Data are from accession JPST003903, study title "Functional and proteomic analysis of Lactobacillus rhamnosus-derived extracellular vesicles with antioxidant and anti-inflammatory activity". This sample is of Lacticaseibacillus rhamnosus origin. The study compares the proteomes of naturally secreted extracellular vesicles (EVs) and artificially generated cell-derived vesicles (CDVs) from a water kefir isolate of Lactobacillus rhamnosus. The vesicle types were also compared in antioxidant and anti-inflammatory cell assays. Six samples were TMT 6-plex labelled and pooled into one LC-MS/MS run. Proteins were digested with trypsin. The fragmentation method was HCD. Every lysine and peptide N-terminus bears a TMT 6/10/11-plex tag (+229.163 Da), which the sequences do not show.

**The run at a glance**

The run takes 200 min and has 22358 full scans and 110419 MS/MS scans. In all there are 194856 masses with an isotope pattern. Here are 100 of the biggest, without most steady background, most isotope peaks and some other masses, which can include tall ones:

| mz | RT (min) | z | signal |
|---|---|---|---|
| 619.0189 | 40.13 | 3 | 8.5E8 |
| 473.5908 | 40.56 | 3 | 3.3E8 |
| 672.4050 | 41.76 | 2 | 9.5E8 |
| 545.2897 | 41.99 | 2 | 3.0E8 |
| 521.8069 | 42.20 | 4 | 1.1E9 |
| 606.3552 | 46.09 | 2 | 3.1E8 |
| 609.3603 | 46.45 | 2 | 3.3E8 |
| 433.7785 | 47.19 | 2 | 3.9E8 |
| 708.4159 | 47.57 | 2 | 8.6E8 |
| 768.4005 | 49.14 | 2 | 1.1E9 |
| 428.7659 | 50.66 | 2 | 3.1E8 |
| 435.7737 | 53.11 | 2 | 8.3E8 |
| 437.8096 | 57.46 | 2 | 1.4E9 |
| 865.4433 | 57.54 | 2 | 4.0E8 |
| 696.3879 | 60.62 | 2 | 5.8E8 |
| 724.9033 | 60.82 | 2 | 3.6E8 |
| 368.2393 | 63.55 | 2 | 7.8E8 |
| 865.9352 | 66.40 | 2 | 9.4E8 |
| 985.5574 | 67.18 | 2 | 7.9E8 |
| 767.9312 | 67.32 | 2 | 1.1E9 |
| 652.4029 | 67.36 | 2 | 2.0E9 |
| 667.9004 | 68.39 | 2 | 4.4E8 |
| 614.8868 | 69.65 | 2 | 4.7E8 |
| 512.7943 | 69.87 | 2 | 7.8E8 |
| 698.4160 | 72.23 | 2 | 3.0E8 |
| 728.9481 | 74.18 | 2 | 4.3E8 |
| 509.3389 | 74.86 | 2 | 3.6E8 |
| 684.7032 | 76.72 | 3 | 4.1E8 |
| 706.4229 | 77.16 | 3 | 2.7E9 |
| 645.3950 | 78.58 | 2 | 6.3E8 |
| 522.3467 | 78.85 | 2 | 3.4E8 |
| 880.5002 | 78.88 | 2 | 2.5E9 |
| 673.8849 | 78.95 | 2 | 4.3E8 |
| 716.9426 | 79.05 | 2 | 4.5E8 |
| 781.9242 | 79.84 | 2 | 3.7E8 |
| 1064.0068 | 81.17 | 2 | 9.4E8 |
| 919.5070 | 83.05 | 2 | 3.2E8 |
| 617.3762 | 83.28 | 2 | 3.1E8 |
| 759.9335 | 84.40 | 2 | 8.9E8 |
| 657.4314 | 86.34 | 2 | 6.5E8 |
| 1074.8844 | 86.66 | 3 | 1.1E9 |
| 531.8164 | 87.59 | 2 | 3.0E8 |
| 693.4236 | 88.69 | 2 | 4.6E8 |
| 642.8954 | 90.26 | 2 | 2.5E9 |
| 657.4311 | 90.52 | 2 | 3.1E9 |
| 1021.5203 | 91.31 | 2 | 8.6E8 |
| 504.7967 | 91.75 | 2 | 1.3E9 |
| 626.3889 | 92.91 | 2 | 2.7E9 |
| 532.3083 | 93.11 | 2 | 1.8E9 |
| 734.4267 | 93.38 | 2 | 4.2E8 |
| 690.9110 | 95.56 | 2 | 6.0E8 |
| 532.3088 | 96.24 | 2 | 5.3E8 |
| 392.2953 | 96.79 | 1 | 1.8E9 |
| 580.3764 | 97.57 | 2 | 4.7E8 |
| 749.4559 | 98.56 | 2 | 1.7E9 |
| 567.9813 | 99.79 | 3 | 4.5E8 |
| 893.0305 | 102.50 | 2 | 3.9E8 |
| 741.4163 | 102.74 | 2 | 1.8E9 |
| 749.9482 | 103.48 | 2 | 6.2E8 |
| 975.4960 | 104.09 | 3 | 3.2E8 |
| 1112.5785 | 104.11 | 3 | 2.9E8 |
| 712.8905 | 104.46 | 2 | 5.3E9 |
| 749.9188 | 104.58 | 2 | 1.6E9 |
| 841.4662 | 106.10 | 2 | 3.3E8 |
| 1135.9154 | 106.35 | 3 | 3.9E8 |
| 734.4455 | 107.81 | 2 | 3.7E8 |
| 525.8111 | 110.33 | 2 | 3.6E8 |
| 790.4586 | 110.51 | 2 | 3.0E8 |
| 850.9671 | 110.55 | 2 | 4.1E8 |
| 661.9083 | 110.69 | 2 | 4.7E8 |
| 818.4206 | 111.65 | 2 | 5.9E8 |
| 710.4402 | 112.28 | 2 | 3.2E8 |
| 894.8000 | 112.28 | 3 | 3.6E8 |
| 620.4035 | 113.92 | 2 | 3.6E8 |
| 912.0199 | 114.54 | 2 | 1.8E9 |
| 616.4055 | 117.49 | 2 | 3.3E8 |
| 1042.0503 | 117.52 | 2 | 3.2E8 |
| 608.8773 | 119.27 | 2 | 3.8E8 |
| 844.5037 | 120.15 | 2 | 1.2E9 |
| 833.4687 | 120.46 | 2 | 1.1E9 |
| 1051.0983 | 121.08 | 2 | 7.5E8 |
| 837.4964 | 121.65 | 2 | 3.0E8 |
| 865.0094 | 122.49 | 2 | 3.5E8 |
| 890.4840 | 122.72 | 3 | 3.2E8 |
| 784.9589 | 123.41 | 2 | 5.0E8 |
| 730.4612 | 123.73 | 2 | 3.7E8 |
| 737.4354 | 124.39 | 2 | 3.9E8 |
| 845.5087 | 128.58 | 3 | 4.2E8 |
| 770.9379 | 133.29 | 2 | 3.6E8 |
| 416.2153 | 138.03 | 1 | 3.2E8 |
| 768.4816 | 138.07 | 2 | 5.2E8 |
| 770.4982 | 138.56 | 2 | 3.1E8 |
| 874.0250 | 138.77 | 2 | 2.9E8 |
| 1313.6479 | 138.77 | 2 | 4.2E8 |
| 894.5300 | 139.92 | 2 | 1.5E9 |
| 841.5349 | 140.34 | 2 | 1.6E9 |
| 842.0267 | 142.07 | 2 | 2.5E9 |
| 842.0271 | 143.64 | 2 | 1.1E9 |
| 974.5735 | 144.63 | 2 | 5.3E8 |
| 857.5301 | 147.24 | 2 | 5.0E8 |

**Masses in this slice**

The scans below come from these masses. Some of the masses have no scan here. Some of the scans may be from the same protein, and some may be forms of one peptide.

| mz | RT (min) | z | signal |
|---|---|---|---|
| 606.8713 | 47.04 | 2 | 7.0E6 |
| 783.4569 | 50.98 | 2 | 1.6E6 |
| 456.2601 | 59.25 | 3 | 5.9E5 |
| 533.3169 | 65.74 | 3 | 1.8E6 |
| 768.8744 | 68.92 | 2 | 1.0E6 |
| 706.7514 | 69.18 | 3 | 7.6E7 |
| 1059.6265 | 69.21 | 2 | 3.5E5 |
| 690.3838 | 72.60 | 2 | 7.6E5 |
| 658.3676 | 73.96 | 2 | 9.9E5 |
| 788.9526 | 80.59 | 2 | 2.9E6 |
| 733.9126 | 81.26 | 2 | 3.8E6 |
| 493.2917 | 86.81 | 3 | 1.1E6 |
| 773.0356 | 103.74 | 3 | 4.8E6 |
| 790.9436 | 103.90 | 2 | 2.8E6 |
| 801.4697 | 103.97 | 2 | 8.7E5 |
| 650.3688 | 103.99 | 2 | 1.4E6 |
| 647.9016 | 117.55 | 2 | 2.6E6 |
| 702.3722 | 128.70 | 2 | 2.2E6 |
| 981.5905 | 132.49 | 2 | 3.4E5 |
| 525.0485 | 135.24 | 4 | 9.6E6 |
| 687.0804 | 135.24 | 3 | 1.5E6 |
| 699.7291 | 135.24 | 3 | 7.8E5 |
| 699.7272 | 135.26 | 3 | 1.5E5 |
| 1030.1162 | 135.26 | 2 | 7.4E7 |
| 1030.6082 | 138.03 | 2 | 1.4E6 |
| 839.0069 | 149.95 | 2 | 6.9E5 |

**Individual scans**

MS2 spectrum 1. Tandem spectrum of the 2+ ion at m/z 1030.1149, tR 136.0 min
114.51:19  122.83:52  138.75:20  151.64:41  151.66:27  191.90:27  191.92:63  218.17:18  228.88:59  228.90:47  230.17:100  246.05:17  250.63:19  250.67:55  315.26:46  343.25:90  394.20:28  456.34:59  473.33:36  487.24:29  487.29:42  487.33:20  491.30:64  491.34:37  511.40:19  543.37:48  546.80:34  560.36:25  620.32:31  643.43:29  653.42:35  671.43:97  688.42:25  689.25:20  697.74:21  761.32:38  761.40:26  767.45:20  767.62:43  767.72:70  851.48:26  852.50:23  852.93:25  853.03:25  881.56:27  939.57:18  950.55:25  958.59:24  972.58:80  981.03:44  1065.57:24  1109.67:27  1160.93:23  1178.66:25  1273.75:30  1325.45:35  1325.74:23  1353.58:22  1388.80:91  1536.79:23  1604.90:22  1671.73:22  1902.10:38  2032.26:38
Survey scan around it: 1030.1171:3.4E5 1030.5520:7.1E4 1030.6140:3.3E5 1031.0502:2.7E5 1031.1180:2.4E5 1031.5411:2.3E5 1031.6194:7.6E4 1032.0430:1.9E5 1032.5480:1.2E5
Ions assigned: 473.33 = y2+ +KP; 560.36 = y3+ +S; 688.42 = y4+ +Q; 851.48 = y5+ +Y; 950.55 = y6+ +V; 1065.57 = y7+ +D; 1178.66 = y8+ +I; 1388.80 = y10+ +PI; 343.25 = b1+ +I; 456.34 = b2+ +I; 543.37 = b3+ +S; 671.43 = b4+ +Q; 881.56 = b6+ +PI; 1109.67 = b8+ +ID; 972.58 = b13++; 1273.75 = y9-H2O+; 653.42 = b4-H2O+; 315.26 = a1+; 643.43 = a4+; 230.17 = tag ion
Assignment: IISQPIIDVYQSKP
Reliability: 99%
Protein: UPF0342 protein BWR10_08440 (BWR10_08440, A0A0D6UEF9)

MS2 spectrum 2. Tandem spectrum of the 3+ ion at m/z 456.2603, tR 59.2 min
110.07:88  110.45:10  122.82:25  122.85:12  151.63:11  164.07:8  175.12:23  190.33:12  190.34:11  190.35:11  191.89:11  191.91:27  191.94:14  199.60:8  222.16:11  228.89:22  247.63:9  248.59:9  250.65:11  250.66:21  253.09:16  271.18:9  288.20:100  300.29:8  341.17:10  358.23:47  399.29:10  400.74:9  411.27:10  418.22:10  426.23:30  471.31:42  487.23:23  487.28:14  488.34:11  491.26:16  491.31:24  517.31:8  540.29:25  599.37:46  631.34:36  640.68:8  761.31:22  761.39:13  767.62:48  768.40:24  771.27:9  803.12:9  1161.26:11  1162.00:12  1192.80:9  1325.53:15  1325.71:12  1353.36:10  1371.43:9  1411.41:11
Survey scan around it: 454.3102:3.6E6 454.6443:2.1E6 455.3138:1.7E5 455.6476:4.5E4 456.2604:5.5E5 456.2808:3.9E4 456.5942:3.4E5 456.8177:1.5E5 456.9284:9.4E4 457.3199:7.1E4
Ions assigned: 175.12 = y1+ +R; 288.20 = y2+ +L; 631.34 = y5+ +DLD; 768.40 = y6+ +H; 358.23 = b1+ +Q; 471.31 = b2+ +I; 599.37 = b3+ +Q; 426.23 = b5++ +HD; 540.29 = b7++ +LD; 271.18 = y2-NH3+; 253.09 = internal HD; 110.07 = immonium H
Assignment: QIQHDLDLR
Reliability: 99%
Protein: MarR family transcriptional regulator (E6L36_13280, A0A508YPU1)

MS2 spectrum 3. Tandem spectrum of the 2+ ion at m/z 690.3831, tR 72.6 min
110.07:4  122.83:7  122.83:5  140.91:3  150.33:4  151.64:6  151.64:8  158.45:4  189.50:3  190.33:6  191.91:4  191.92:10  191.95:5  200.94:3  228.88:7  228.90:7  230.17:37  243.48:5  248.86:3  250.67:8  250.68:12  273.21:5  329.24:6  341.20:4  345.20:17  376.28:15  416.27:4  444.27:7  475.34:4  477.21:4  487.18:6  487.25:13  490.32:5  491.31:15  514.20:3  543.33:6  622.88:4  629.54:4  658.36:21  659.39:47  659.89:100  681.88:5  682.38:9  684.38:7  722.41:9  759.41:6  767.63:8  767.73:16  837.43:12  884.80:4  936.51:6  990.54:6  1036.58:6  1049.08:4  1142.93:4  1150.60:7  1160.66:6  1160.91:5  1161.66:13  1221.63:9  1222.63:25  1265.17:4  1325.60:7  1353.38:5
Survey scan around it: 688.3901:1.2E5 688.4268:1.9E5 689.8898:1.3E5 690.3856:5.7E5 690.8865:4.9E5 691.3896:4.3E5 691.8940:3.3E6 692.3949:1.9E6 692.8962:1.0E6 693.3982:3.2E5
Ions assigned: 376.28 = y1+ +K; 490.32 = y2+ +N; 722.41 = y4+ +TM; 837.43 = y5+ +D; 936.51 = y6+ +V; 345.20 = b1+ +D; 444.27 = b2+ +V; 543.33 = b3+ +V; 658.36 = b4+ +D; 759.41 = b5+ +T; 416.27 = a2+; 230.17 = tag ion
Assignment: DVVDTMNK
Reliability: 99%
Protein: Glycerol kinase (glpK, A0AAP8IYR5)

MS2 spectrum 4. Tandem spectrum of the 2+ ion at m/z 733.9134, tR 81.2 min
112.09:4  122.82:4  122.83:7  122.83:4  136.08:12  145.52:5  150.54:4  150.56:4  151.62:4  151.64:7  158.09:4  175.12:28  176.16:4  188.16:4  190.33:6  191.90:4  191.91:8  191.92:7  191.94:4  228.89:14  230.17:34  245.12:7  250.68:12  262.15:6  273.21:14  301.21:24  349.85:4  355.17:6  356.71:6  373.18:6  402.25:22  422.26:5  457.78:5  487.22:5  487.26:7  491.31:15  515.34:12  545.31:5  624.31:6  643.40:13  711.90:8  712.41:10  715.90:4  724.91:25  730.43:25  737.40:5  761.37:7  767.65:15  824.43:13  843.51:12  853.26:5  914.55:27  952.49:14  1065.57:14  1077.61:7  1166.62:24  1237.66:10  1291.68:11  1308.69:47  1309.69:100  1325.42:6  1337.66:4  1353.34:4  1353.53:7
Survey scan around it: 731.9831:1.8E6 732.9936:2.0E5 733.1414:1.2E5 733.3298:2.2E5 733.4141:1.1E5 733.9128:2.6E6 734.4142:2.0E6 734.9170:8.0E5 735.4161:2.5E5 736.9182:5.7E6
Ions assigned: 175.12 = y1+ +R; 262.15 = y2+ +S; 624.31 = y5+ +AYQ; 737.40 = y6+ +L; 824.43 = y7+ +S; 952.49 = y8+ +Q; 1065.57 = y9+ +L; 1166.62 = y10+ +T; 301.21 = b1+ +A; 402.25 = b2+ +T; 515.34 = b3+ +L; 643.40 = b4+ +Q; 730.43 = b5+ +S; 843.51 = b6+ +L; 914.55 = b7+ +A; 1077.61 = b8+ +Y; 158.09 = y1-NH3+; 245.12 = y2-NH3+; 373.18 = y3-NH3+; 712.41 = b5-H2O+; 273.21 = a1+; 724.91 = prec-H2O++; 112.09 = immonium R-NH3; 136.08 = immonium Y; 230.17 = tag ion
Assignment: ATLQSLAYQSR
Reliability: 99%
Protein: Glycerol kinase (glpK, A0AAP8IYR5)

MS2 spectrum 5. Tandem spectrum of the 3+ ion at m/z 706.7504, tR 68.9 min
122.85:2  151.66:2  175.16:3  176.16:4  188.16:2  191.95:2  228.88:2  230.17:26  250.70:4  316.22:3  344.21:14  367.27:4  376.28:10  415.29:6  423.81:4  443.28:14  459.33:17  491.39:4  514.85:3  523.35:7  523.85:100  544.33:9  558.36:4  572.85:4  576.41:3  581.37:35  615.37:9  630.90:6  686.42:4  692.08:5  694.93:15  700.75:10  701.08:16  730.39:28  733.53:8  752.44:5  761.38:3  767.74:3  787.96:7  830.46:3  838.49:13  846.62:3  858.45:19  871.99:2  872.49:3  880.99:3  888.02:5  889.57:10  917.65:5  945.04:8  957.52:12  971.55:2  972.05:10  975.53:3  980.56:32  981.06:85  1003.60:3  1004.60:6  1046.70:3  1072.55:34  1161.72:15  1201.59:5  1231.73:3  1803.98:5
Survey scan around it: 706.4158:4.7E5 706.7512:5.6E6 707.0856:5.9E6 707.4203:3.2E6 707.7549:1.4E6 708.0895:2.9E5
Ions assigned: 376.28 = y1+ +K; 733.53 = y2+ +K; 367.27 = y2++; 846.62 = y3+ +I; 423.81 = y3++; 344.21 = b1+ +N; 316.22 = a1+; 230.17 = tag ion
Assignment: NERTPDQDSIKK
Reliability: 90%
Protein: Helix-turn-helix transcriptional regulator (HWN39_12845, A0A5P5ZBA9)

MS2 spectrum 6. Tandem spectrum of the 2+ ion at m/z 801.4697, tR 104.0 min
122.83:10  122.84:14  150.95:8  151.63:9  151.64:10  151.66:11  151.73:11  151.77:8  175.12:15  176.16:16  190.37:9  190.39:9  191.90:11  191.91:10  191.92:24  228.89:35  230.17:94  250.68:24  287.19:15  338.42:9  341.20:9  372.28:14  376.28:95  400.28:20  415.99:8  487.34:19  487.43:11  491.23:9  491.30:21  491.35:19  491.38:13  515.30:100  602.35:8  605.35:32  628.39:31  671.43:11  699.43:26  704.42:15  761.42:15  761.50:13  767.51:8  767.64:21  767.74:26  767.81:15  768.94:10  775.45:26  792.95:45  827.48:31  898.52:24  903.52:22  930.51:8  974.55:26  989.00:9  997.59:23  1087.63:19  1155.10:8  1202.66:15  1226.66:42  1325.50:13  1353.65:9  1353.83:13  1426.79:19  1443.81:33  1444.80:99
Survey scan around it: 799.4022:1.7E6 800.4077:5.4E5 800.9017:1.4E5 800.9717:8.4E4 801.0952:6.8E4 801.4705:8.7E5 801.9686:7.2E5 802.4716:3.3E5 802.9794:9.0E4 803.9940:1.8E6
Ions assigned: 376.28 = y1+ +K; 605.35 = y3+ +ND; 704.42 = y4+ +V; 775.45 = y5+ +A; 903.52 = y6+ +Q; 974.55 = y7+ +A; 1087.63 = y8+ +L; 1202.66 = y9+ +D; 287.19 = b1+ +G; 400.28 = b2+ +I; 515.30 = b3+ +D; 628.39 = b4+ +L; 699.43 = b5+ +A; 827.48 = b6+ +Q; 898.52 = b7+ +A; 997.59 = b8+ +V; 1226.66 = b10+ +ND; 372.28 = a2+; 671.43 = a5+; 792.95 = prec-NH3++; 230.17 = tag ion
Assignment: GIDLAQAVNDK
Reliability: 99%
Protein: Pyrophosphatase (BWR10_06955, A0A2A5L399)

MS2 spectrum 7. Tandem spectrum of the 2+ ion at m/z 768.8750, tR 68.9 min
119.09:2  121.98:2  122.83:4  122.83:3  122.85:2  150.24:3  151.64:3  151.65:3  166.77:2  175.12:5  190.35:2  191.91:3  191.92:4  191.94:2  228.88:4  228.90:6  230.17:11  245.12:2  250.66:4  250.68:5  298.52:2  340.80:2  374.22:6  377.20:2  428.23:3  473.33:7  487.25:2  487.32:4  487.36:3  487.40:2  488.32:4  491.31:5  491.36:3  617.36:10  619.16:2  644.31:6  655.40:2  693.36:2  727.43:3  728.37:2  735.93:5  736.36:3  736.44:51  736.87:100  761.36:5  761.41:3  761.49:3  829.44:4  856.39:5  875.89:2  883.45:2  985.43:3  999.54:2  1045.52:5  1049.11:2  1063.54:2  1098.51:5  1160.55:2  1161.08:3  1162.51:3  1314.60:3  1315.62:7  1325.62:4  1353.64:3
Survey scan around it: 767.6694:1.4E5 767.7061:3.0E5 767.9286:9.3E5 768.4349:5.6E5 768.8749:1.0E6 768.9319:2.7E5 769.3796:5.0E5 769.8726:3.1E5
Ions assigned: 175.12 = y1+ +R; 488.32 = y4+ +LIS; 617.36 = y5+ +E; 829.44 = y7+ +PD; 1045.52 = y9+ +SE; 1160.55 = y10+ +D; 377.20 = b1+ +M(ox); 1162.51 = b8+; 245.12 = y2-NH3+; 428.23 = b2-CH4SO+; 644.31 = b4-CH4SO+; 856.39 = b6-CH4SO+; 985.43 = b7-CH4SO+; 1098.51 = b8-CH4SO+; 736.87 = prec-CH4SO++; 230.17 = tag ion
Assignment: M(ox)DSEPDELISR
Reliability: 90%
Protein: MarR family transcriptional regulator (E6L36_13280, A0A508YPU1)

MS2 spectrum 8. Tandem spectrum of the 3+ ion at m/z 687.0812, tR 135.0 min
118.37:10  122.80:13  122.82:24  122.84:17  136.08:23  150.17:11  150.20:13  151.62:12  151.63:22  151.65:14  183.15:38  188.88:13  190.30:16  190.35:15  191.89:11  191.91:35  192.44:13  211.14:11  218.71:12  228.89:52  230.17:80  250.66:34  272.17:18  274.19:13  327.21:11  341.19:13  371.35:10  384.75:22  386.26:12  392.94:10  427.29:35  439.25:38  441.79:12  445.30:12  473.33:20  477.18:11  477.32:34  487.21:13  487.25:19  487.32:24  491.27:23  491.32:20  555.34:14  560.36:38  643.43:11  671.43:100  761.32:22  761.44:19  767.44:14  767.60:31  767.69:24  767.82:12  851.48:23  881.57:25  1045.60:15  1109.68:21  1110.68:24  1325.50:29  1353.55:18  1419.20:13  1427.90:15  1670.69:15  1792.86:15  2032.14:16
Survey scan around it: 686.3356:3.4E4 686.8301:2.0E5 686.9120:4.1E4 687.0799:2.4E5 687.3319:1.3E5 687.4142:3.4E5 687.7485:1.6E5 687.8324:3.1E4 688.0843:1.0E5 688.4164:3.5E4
The same neutral mass as scan 1, at another charge. Recurring here: that scan's b4+, b6+, b8+, y2+, y3+ and y5+.
Ions assigned: 473.33 = y2+ +KP; 560.36 = y3+ +S; 851.48 = y5+ +YQ; 671.43 = b4+; 881.57 = b6+ +PI; 1109.68 = b8+ +ID; 272.17 = y3-NH3++; 643.43 = a4+; 136.08 = immonium Y; 230.17 = tag ion; 1110.68 = b8+ iso1
Assignment: IISQPIIDVYQSKP
Reliability: 90%
Protein: UPF0342 protein BWR10_08440 (BWR10_08440, A0A0D6UEF9)

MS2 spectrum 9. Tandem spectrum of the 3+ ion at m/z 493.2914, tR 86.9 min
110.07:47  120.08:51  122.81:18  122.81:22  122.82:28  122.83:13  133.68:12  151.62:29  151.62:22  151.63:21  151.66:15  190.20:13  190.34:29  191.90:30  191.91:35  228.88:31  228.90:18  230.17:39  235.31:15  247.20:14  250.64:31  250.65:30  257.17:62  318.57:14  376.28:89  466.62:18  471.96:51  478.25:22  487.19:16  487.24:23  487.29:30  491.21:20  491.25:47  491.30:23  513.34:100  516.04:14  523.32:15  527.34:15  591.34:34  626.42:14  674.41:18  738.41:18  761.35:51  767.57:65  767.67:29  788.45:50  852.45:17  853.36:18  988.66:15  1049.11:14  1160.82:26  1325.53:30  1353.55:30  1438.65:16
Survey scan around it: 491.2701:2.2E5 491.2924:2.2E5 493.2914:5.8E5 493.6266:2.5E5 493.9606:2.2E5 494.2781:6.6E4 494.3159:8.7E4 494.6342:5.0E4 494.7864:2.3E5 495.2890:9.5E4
Ions assigned: 376.28 = y1+ +K; 513.34 = y2+ +H; 257.17 = y2++; 626.42 = y3+ +I; 478.25 = b2+ +TM(ox); 591.34 = b3+ +L; 738.41 = b4+ +F; 852.45 = b5+ +N; 527.34 = b3-CH4SO+; 674.41 = b4-CH4SO+; 788.45 = b5-CH4SO+; 471.96 = prec-CH4SO+++; 487.29 = prec-H2O+++; 110.07 = immonium H; 120.08 = immonium F; 230.17 = tag ion
Assignment: TM(ox)LFNIHK
Reliability: 85%
Next best: anything else - 15%
Protein: Glycerol kinase (glpK, A0AAP8IYR5)

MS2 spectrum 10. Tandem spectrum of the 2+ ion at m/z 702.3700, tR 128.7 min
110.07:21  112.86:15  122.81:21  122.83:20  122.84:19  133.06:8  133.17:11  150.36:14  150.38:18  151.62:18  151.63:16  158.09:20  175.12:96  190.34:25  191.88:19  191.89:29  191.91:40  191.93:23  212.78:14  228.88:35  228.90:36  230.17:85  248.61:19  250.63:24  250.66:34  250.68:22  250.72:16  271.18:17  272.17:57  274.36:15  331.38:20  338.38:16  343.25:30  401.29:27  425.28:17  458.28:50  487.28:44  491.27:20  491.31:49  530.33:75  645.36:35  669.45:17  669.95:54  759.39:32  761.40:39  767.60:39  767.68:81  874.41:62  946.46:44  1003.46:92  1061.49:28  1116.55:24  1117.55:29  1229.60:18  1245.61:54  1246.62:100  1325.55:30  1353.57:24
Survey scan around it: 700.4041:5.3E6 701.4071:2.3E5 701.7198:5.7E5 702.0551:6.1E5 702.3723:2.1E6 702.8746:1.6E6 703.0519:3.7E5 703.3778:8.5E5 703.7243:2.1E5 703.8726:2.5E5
Ions assigned: 175.12 = y1+ +R; 401.29 = y3+ +IL; 530.33 = y4+ +E; 645.36 = y5+ +D; 946.46 = y7+ +WD; 1061.49 = y8+ +D; 343.25 = b1+ +L; 458.28 = b2+ +D; 759.39 = b4+ +WD; 874.41 = b5+ +D; 1003.46 = b6+ +E; 1116.55 = b7+ +I; 158.09 = y1-NH3+; 271.18 = y2-NH3+; 230.17 = tag ion; 1117.55 = b7+ iso1
Assignment: LDWDDEILR
Reliability: 99%
Protein: Glycerol kinase (glpK, A0AAP8IYR5)

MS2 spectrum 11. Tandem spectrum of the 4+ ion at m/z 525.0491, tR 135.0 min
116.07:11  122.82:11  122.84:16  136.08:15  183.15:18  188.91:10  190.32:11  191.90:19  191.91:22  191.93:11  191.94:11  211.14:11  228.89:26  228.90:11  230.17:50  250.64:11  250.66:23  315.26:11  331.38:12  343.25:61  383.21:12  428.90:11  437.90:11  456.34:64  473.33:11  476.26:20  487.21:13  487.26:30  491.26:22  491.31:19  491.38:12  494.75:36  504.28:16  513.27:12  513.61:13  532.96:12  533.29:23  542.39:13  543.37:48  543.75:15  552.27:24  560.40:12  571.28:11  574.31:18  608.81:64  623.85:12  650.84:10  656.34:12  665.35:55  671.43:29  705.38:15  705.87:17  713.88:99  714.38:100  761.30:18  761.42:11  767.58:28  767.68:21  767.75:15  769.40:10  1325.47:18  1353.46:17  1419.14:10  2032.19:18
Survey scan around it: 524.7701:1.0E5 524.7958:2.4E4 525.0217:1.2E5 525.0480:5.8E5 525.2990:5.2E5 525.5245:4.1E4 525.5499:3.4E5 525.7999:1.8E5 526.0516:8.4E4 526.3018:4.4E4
Compared with scan 1, the neutral mass is about 37.95 Da heavier. The peaks in common include that scan's b1+, b2+, b3+, b4+ and y2+.
Ions assigned: 116.07 = y1+ +P; 473.33 = y2+ +K; 552.27 = y7++; 608.81 = y8++ +I; 665.35 = y9++ +I; 713.88 = y10++ +P; 343.25 = b1+ +I; 456.34 = b2+ +I; 543.37 = b3+ +S; 671.43 = b4+ +Q; 543.75 = y7-NH3++; 656.34 = y9-H2O++; 769.40 = y11-NH3++; 315.26 = a1+; 136.08 = immonium Y; 230.17 = tag ion; 714.38 = y10++ iso1
Assignment: IISQPIIDVYQSKP plus a calcium ion in place of two protons (+37.947 Da), site not determined
Reliability: 90%
Protein: UPF0342 protein BWR10_08440 (BWR10_08440, A0A0D6UEF9)

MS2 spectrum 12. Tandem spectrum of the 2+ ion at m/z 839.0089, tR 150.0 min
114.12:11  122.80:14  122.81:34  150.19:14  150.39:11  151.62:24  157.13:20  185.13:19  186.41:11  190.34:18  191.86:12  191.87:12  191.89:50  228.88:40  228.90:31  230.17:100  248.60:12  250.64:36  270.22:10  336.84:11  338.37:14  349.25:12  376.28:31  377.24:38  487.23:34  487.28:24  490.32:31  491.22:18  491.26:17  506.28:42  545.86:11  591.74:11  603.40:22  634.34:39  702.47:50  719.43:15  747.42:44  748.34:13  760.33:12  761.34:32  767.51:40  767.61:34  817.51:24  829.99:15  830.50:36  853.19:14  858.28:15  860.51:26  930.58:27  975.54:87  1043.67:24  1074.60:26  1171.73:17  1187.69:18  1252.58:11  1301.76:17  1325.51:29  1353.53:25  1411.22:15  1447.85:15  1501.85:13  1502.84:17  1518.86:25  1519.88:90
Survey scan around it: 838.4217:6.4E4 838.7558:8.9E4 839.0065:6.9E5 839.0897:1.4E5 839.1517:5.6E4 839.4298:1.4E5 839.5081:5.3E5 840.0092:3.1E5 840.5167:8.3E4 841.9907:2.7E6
Ions assigned: 376.28 = y1+ +K; 490.32 = y2+ +N; 603.40 = y3+ +L; 702.47 = y4+ +V; 817.51 = y5+ +D; 930.58 = y6+ +L; 1043.67 = y7+ +I; 1171.73 = y8+ +Q; 377.24 = b1+ +F; 506.28 = b2+ +E; 634.34 = b3+ +Q; 747.42 = b4+ +I; 860.51 = b5+ +L; 975.54 = b6+ +D; 1074.60 = b7+ +V; 1187.69 = b8+ +L; 349.25 = a1+; 719.43 = a4+; 829.99 = prec-H2O++; 830.50 = prec-NH3++; 230.17 = tag ion
Assignment: FEQILDVLNK
Reliability: 99%
Protein: MarR family transcriptional regulator (E6L36_13280, A0A508YPU1)

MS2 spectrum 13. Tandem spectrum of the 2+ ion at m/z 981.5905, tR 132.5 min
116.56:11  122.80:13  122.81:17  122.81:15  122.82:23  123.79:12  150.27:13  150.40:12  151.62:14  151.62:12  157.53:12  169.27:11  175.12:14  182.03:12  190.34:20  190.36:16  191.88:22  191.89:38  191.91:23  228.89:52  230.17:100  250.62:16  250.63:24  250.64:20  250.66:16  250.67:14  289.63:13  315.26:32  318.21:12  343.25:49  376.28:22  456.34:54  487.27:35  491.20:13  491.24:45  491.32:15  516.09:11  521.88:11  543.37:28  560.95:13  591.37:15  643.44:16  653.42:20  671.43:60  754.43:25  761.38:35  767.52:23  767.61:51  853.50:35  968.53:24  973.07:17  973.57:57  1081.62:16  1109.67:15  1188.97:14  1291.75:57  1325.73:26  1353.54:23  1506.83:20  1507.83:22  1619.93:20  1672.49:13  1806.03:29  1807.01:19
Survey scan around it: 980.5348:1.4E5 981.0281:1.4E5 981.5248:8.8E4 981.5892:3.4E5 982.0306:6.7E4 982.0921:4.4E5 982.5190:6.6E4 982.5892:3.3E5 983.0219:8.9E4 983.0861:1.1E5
Compared with scan 1, this peptide measures about 97.05 Da lighter. Recurring here: that scan's b1+, b2+, b3+, b4+ and b8+. Moved by the same mass: scan 1's y2+ to 376.28 (y1+ here), y4+ to 591.37 (y3+ here), y5+ to 754.43 (y4+ here), y6+ to 853.50 (y5+ here), y7+ to 968.53 (y6+ here).
Ions assigned: 376.28 = y1+ +K; 591.37 = y3+ +QS; 754.43 = y4+ +Y; 853.50 = y5+ +V; 968.53 = y6+ +D; 1081.62 = y7+ +I; 1291.75 = y9+ +PI; 1506.83 = y11+ +SQ; 1619.93 = y12+ +I; 343.25 = b1+ +I; 456.34 = b2+ +I; 543.37 = b3+ +S; 671.43 = b4+ +Q; 1109.67 = b8+; 653.42 = b4-H2O+; 315.26 = a1+; 643.44 = a4+; 973.07 = prec-NH3++; 230.17 = tag ion; 1507.83 = y11+ iso1
Assignment: IISQPIIDVYQSK
Reliability: 99%
Protein: UPF0342 protein BWR10_08440 (BWR10_08440, A0A0D6UEF9)

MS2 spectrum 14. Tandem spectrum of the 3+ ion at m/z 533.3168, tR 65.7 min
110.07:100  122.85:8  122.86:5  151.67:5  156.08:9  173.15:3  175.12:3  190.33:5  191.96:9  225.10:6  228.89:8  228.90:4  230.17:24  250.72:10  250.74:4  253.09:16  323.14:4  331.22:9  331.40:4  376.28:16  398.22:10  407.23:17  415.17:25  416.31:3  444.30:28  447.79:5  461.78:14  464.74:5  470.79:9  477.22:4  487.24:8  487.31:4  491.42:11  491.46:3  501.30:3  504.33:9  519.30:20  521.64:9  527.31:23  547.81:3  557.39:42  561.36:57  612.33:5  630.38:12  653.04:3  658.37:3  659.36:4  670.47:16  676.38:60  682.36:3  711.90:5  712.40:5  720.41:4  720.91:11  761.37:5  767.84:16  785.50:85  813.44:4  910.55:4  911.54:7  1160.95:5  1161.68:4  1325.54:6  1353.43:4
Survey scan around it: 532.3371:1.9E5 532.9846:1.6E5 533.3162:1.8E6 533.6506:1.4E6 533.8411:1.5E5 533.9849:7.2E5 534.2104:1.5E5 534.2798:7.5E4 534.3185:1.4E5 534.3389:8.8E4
Ions assigned: 376.28 = y1+ +K; 504.33 = y2+ +Q; 561.36 = y3+ +G; 676.38 = y4+ +N(deam); 813.44 = y5+ +H; 407.23 = y5++; 464.74 = y6++ +D; 331.22 = b1+ +T; 444.30 = b2+ +I; 557.39 = b3+ +I; 670.47 = b4+ +I; 785.50 = b5+ +D; 461.78 = b6++ +H; 519.30 = b7++ +N(deam); 547.81 = b8++ +G; 487.31 = y2-NH3+; 658.37 = y4-H2O+; 659.36 = y4-NH3+; 416.31 = a2+; 527.31 = prec-H2O+++; 225.10 = internal DH-CO; 253.09 = internal DH; 110.07 = immonium H; 230.17 = tag ion
Assignment: TIIIDHN(deam)GQK
Reliability: 99%
Protein: Glycerol kinase (glpK, A0AAP8IYR5)

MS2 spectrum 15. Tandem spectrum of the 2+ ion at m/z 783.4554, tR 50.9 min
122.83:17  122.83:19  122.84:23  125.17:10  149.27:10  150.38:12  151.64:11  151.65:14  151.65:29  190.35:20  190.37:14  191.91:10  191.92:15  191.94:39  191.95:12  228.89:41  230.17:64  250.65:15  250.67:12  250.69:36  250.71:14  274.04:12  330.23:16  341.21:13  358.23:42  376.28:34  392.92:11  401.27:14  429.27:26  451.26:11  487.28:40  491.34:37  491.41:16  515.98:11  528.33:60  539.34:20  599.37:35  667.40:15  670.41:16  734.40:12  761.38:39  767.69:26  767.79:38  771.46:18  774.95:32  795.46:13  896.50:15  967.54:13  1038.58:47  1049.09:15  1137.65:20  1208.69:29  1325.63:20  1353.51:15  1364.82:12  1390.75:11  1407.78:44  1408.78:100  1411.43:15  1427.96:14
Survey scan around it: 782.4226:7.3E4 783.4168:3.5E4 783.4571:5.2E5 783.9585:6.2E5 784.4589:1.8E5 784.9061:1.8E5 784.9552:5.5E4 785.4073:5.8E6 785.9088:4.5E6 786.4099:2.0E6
Ions assigned: 376.28 = y1+ +K; 539.34 = y2+ +Y; 667.40 = y3+ +Q; 795.46 = y4+ +Q; 896.50 = y5+ +T; 967.54 = y6+ +A; 1038.58 = y7+ +A; 1137.65 = y8+ +V; 1208.69 = y9+ +A; 358.23 = b1+ +Q; 429.27 = b2+ +A; 528.33 = b3+ +V; 599.37 = b4+ +A; 670.41 = b5+ +A; 771.46 = b6+ +T; 330.23 = a1+; 401.27 = a2+; 774.95 = prec-NH3++; 230.17 = tag ion
Assignment: QAVAATQQYK
Reliability: 99%
Protein: Glycerol kinase (glpK, A0AAP8IYR5)

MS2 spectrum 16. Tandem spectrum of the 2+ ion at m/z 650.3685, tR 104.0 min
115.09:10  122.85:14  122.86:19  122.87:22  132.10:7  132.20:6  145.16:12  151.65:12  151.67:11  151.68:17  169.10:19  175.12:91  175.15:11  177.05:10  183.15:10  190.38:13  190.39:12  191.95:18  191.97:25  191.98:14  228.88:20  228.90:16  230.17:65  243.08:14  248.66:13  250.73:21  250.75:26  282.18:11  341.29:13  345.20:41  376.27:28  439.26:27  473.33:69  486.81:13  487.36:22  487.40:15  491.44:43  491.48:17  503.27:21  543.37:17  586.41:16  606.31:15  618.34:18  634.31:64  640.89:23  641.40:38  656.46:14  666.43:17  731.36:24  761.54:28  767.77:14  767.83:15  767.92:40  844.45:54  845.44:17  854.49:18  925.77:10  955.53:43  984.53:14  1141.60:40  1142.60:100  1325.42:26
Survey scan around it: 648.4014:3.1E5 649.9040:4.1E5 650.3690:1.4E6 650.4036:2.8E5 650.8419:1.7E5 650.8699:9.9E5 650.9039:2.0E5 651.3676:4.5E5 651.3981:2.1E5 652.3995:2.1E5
Ions assigned: 175.12 = y1+ +R; 666.43 = y6+; 854.49 = y8+ +GM; 955.53 = y9+ +T; 345.20 = b1+ +D; 503.27 = b3+ +TG; 634.31 = b4+ +M; 731.36 = b5+ +P; 844.45 = b6+ +I; 439.26 = y4-NH3+; 606.31 = a4+; 282.18 = internal IPA; 230.17 = tag ion
Assignment: DTGMPIPALR
Reliability: 99%
Protein: Glycerol kinase (glpK, A0AAP8IYR5)

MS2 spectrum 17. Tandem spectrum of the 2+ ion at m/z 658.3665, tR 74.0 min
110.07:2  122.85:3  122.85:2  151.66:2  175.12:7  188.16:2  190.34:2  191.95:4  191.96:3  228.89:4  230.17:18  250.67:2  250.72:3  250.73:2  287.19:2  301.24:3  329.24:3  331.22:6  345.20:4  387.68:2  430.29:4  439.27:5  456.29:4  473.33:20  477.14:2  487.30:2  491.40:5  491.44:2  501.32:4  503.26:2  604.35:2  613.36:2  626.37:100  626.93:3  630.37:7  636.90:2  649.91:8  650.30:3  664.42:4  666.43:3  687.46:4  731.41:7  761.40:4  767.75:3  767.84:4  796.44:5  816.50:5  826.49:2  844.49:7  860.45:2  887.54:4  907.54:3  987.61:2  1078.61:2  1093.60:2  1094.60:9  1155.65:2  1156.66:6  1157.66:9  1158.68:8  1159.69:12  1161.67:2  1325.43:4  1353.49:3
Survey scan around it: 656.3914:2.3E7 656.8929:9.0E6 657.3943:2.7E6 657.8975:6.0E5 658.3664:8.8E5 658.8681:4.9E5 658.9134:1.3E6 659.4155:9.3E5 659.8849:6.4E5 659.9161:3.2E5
Compared with scan 16, this peptide measures about 16.00 Da heavier. Shared peaks include scan 16's b1+, b3+, y1+ and y6+. Moved by the same mass: that scan's b4+ to 650.30, b6+ to 860.45.
Ions assigned: 175.12 = y1+ +R; 456.29 = y4+ +PAL; 666.43 = y6+ +PI; 345.20 = b1+ +D; 503.26 = b3+ +TG; 650.30 = b4+ +M(ox); 860.45 = b6+ +PI; 439.27 = y4-NH3+; 796.44 = y7-NH3+; 907.54 = y9-CH4SO+; 626.37 = prec-CH4SO++; 230.17 = tag ion
Assignment: DTGM(ox)PIPALR
Reliability: 90%
Protein: Glycerol kinase (glpK, A0AAP8IYR5)
Another precursor seems to contribute: TVAETLPK, charge 2, m/z 658.91; its peaks: 430.29 = b2+; 473.33 = y2+; 501.32 = b3+; 630.37 = b4+; 687.46 = y4+; 816.50 = y5+; 844.49 = b6+; 887.54 = y6+

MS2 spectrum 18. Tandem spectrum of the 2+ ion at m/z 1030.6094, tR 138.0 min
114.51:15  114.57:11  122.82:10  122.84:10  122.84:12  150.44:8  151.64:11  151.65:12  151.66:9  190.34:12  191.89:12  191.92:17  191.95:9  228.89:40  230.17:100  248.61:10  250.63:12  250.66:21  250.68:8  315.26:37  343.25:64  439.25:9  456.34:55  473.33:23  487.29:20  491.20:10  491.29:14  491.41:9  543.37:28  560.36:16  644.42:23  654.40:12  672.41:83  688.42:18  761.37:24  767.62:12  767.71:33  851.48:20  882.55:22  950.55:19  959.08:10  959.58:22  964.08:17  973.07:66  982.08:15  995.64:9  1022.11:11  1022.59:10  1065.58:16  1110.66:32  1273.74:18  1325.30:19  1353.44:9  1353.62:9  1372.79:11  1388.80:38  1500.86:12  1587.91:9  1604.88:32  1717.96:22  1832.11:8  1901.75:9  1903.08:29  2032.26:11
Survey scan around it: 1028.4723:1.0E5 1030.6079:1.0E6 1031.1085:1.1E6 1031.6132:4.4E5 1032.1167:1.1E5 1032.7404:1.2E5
Relative to scan 8, the neutral mass is about 0.98 Da heavier. Recurring here: scan 8's y2+, y3+ and y5+. Shifted by that mass: that scan's b4+ to 672.41, b6+ to 882.55, b8+ to 1110.66.
Ions assigned: 473.33 = y2+ +KP; 560.36 = y3+ +S; 688.42 = y4+ +Q; 851.48 = y5+ +Y; 950.55 = y6+ +V; 1065.58 = y7+ +D; 1388.80 = y10+ +PII; 1604.88 = y12+ +SQ(deam); 1717.96 = y13+ +I; 343.25 = b1+ +I; 456.34 = b2+ +I; 543.37 = b3+ +S; 672.41 = b4+ +Q(deam); 882.55 = b6+ +PI; 995.64 = b7+ +I; 1110.66 = b8+ +D; 1372.79 = b10+ +VY; 1500.86 = b11+ +Q; 973.07 = b13++ +SK; 1273.74 = y9-H2O+; 654.40 = b4-H2O+; 964.08 = b13-H2O++; 315.26 = a1+; 644.42 = a4+; 439.25 = internal PIID; 230.17 = tag ion
Assignment: IISQ(deam)PIIDVYQSKP
Reliability: 99%
Protein: UPF0342 protein BWR10_08440 (BWR10_08440, A0A0D6UEF9)

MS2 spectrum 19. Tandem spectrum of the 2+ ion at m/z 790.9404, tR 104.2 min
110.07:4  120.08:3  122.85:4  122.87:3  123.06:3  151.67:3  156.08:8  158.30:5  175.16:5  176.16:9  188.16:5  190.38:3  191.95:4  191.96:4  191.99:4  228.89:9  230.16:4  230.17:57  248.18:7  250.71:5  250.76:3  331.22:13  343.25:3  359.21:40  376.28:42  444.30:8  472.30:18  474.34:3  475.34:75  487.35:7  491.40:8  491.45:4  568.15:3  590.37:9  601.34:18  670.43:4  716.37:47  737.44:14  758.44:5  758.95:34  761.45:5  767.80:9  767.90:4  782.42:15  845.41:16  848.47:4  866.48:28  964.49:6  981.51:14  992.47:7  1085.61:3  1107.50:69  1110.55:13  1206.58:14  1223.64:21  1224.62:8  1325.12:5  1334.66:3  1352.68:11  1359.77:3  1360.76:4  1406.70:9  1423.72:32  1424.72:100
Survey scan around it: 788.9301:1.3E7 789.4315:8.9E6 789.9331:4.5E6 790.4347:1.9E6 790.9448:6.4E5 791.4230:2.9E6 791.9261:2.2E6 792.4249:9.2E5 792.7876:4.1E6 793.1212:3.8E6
Ions assigned: -
Assignment: unassigned

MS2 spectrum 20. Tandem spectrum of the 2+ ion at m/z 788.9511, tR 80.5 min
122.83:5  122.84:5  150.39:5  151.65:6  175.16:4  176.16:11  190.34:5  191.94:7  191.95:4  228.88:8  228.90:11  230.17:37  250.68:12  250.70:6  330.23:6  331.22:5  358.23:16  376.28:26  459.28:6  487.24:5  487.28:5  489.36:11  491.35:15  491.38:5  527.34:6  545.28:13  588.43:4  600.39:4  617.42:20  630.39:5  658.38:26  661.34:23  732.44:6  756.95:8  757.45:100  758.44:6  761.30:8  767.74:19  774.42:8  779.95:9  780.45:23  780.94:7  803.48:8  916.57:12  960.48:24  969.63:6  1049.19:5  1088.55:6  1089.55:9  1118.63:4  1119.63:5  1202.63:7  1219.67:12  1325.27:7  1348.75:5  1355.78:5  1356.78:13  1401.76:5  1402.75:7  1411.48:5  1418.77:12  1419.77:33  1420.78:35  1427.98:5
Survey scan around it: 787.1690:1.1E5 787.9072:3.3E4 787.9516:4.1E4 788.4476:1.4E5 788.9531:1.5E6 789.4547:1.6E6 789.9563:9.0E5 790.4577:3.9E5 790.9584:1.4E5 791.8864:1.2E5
Ions assigned: 376.28 = y1+ +K; 489.36 = y2+ +L; 617.42 = y3+ +Q; 732.44 = y4+ +D; 803.48 = y5+ +A; 916.57 = y6+ +I; 1118.63 = y8+ +SD; 1219.67 = y9+ +T; 358.23 = b1+ +Q; 459.28 = b2+ +T; 661.34 = b4+ +SD; 774.42 = b5+ +I; 960.48 = b7+ +AD; 1088.55 = b8+ +Q; 600.39 = y3-NH3+; 330.23 = a1+; 779.95 = prec-H2O++; 230.17 = tag ion; 1119.63 = y8+ iso1
Assignment: QTSDIADQLK
Reliability: 99%
Protein: Glycerol kinase (glpK, A0AAP8IYR5)

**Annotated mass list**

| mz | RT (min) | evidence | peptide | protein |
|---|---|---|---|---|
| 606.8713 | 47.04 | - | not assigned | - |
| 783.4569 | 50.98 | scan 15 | QAVAATQQYK | glpK |
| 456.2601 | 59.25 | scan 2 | QIQHDLDLR | MarR family transcriptional regulator (A0A508YPU1) |
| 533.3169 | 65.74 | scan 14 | TIIIDHN(deam)GQK | glpK |
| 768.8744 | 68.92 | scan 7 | M(ox)DSEPDELISR | MarR family transcriptional regulator (A0A508YPU1) |
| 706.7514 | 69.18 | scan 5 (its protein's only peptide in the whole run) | NERTPDQDSIKK | Helix-turn-helix transcriptional regulator (A0A5P5ZBA9) (rests on one peptide) |
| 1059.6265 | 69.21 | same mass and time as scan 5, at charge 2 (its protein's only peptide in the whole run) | NERTPDQDSIKK | Helix-turn-helix transcriptional regulator (A0A5P5ZBA9) (rests on one peptide) |
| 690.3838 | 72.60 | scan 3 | DVVDTMNK | glpK |
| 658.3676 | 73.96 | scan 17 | DTGM(ox)PIPALR | glpK |
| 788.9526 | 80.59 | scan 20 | QTSDIADQLK | glpK |
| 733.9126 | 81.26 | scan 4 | ATLQSLAYQSR | glpK |
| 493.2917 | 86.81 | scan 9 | TM(ox)LFNIHK | glpK |
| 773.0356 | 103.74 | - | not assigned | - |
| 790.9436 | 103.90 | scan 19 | not assigned | - |
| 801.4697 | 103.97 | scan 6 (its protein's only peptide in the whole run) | GIDLAQAVNDK | Pyrophosphatase (A0A2A5L399) (rests on one peptide) |
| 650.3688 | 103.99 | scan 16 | DTGMPIPALR | glpK |
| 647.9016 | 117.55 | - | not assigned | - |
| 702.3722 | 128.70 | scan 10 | LDWDDEILR | glpK |
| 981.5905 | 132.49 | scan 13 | IISQPIIDVYQSK | UPF0342 protein BWR10_08440 (A0A0D6UEF9) |
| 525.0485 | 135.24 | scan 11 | IISQPIIDVYQSKP plus a calcium ion in place of two protons (+37.947 Da), site not determined | UPF0342 protein BWR10_08440 (A0A0D6UEF9) |
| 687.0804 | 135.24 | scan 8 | IISQPIIDVYQSKP | UPF0342 protein BWR10_08440 (A0A0D6UEF9) |
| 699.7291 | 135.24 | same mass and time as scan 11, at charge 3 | IISQPIIDVYQSKP + a calcium ion in place of two protons (+37.947 Da) (site open) | UPF0342 protein BWR10_08440 (A0A0D6UEF9) |
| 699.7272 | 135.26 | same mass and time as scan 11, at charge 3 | IISQPIIDVYQSKP, carrying a calcium ion in place of two protons (+37.947 Da) at an undetermined site | UPF0342 protein BWR10_08440 (A0A0D6UEF9) |
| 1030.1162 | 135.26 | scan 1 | IISQPIIDVYQSKP | UPF0342 protein BWR10_08440 (A0A0D6UEF9) |
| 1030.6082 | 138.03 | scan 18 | IISQ(deam)PIIDVYQSKP | UPF0342 protein BWR10_08440 (A0A0D6UEF9) |
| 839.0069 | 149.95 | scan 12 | FEQILDVLNK | MarR family transcriptional regulator (A0A508YPU1) |

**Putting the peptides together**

- Scans 1, 8, 11, 13 and 18: 2 peptides of UPF0342 protein BWR10_08440 (BWR10_08440, A0A0D6UEF9). These scans cover residues 102-115 of its 115 residues.
- Scans 2, 7 and 12: 3 peptides of MarR family transcriptional regulator (E6L36_13280, A0A508YPU1). These scans cover residues 1-11, 18-26 and 128-137 of its 144 residues.
- Scans 3, 4, 9, 10, 14, 15, 16, 17 and 20: 8 peptides of Glycerol kinase (glpK, A0AAP8IYR5). These scans cover residues 20-29, 109-118, 191-207, 381-409 and 490-499 of its 505 residues.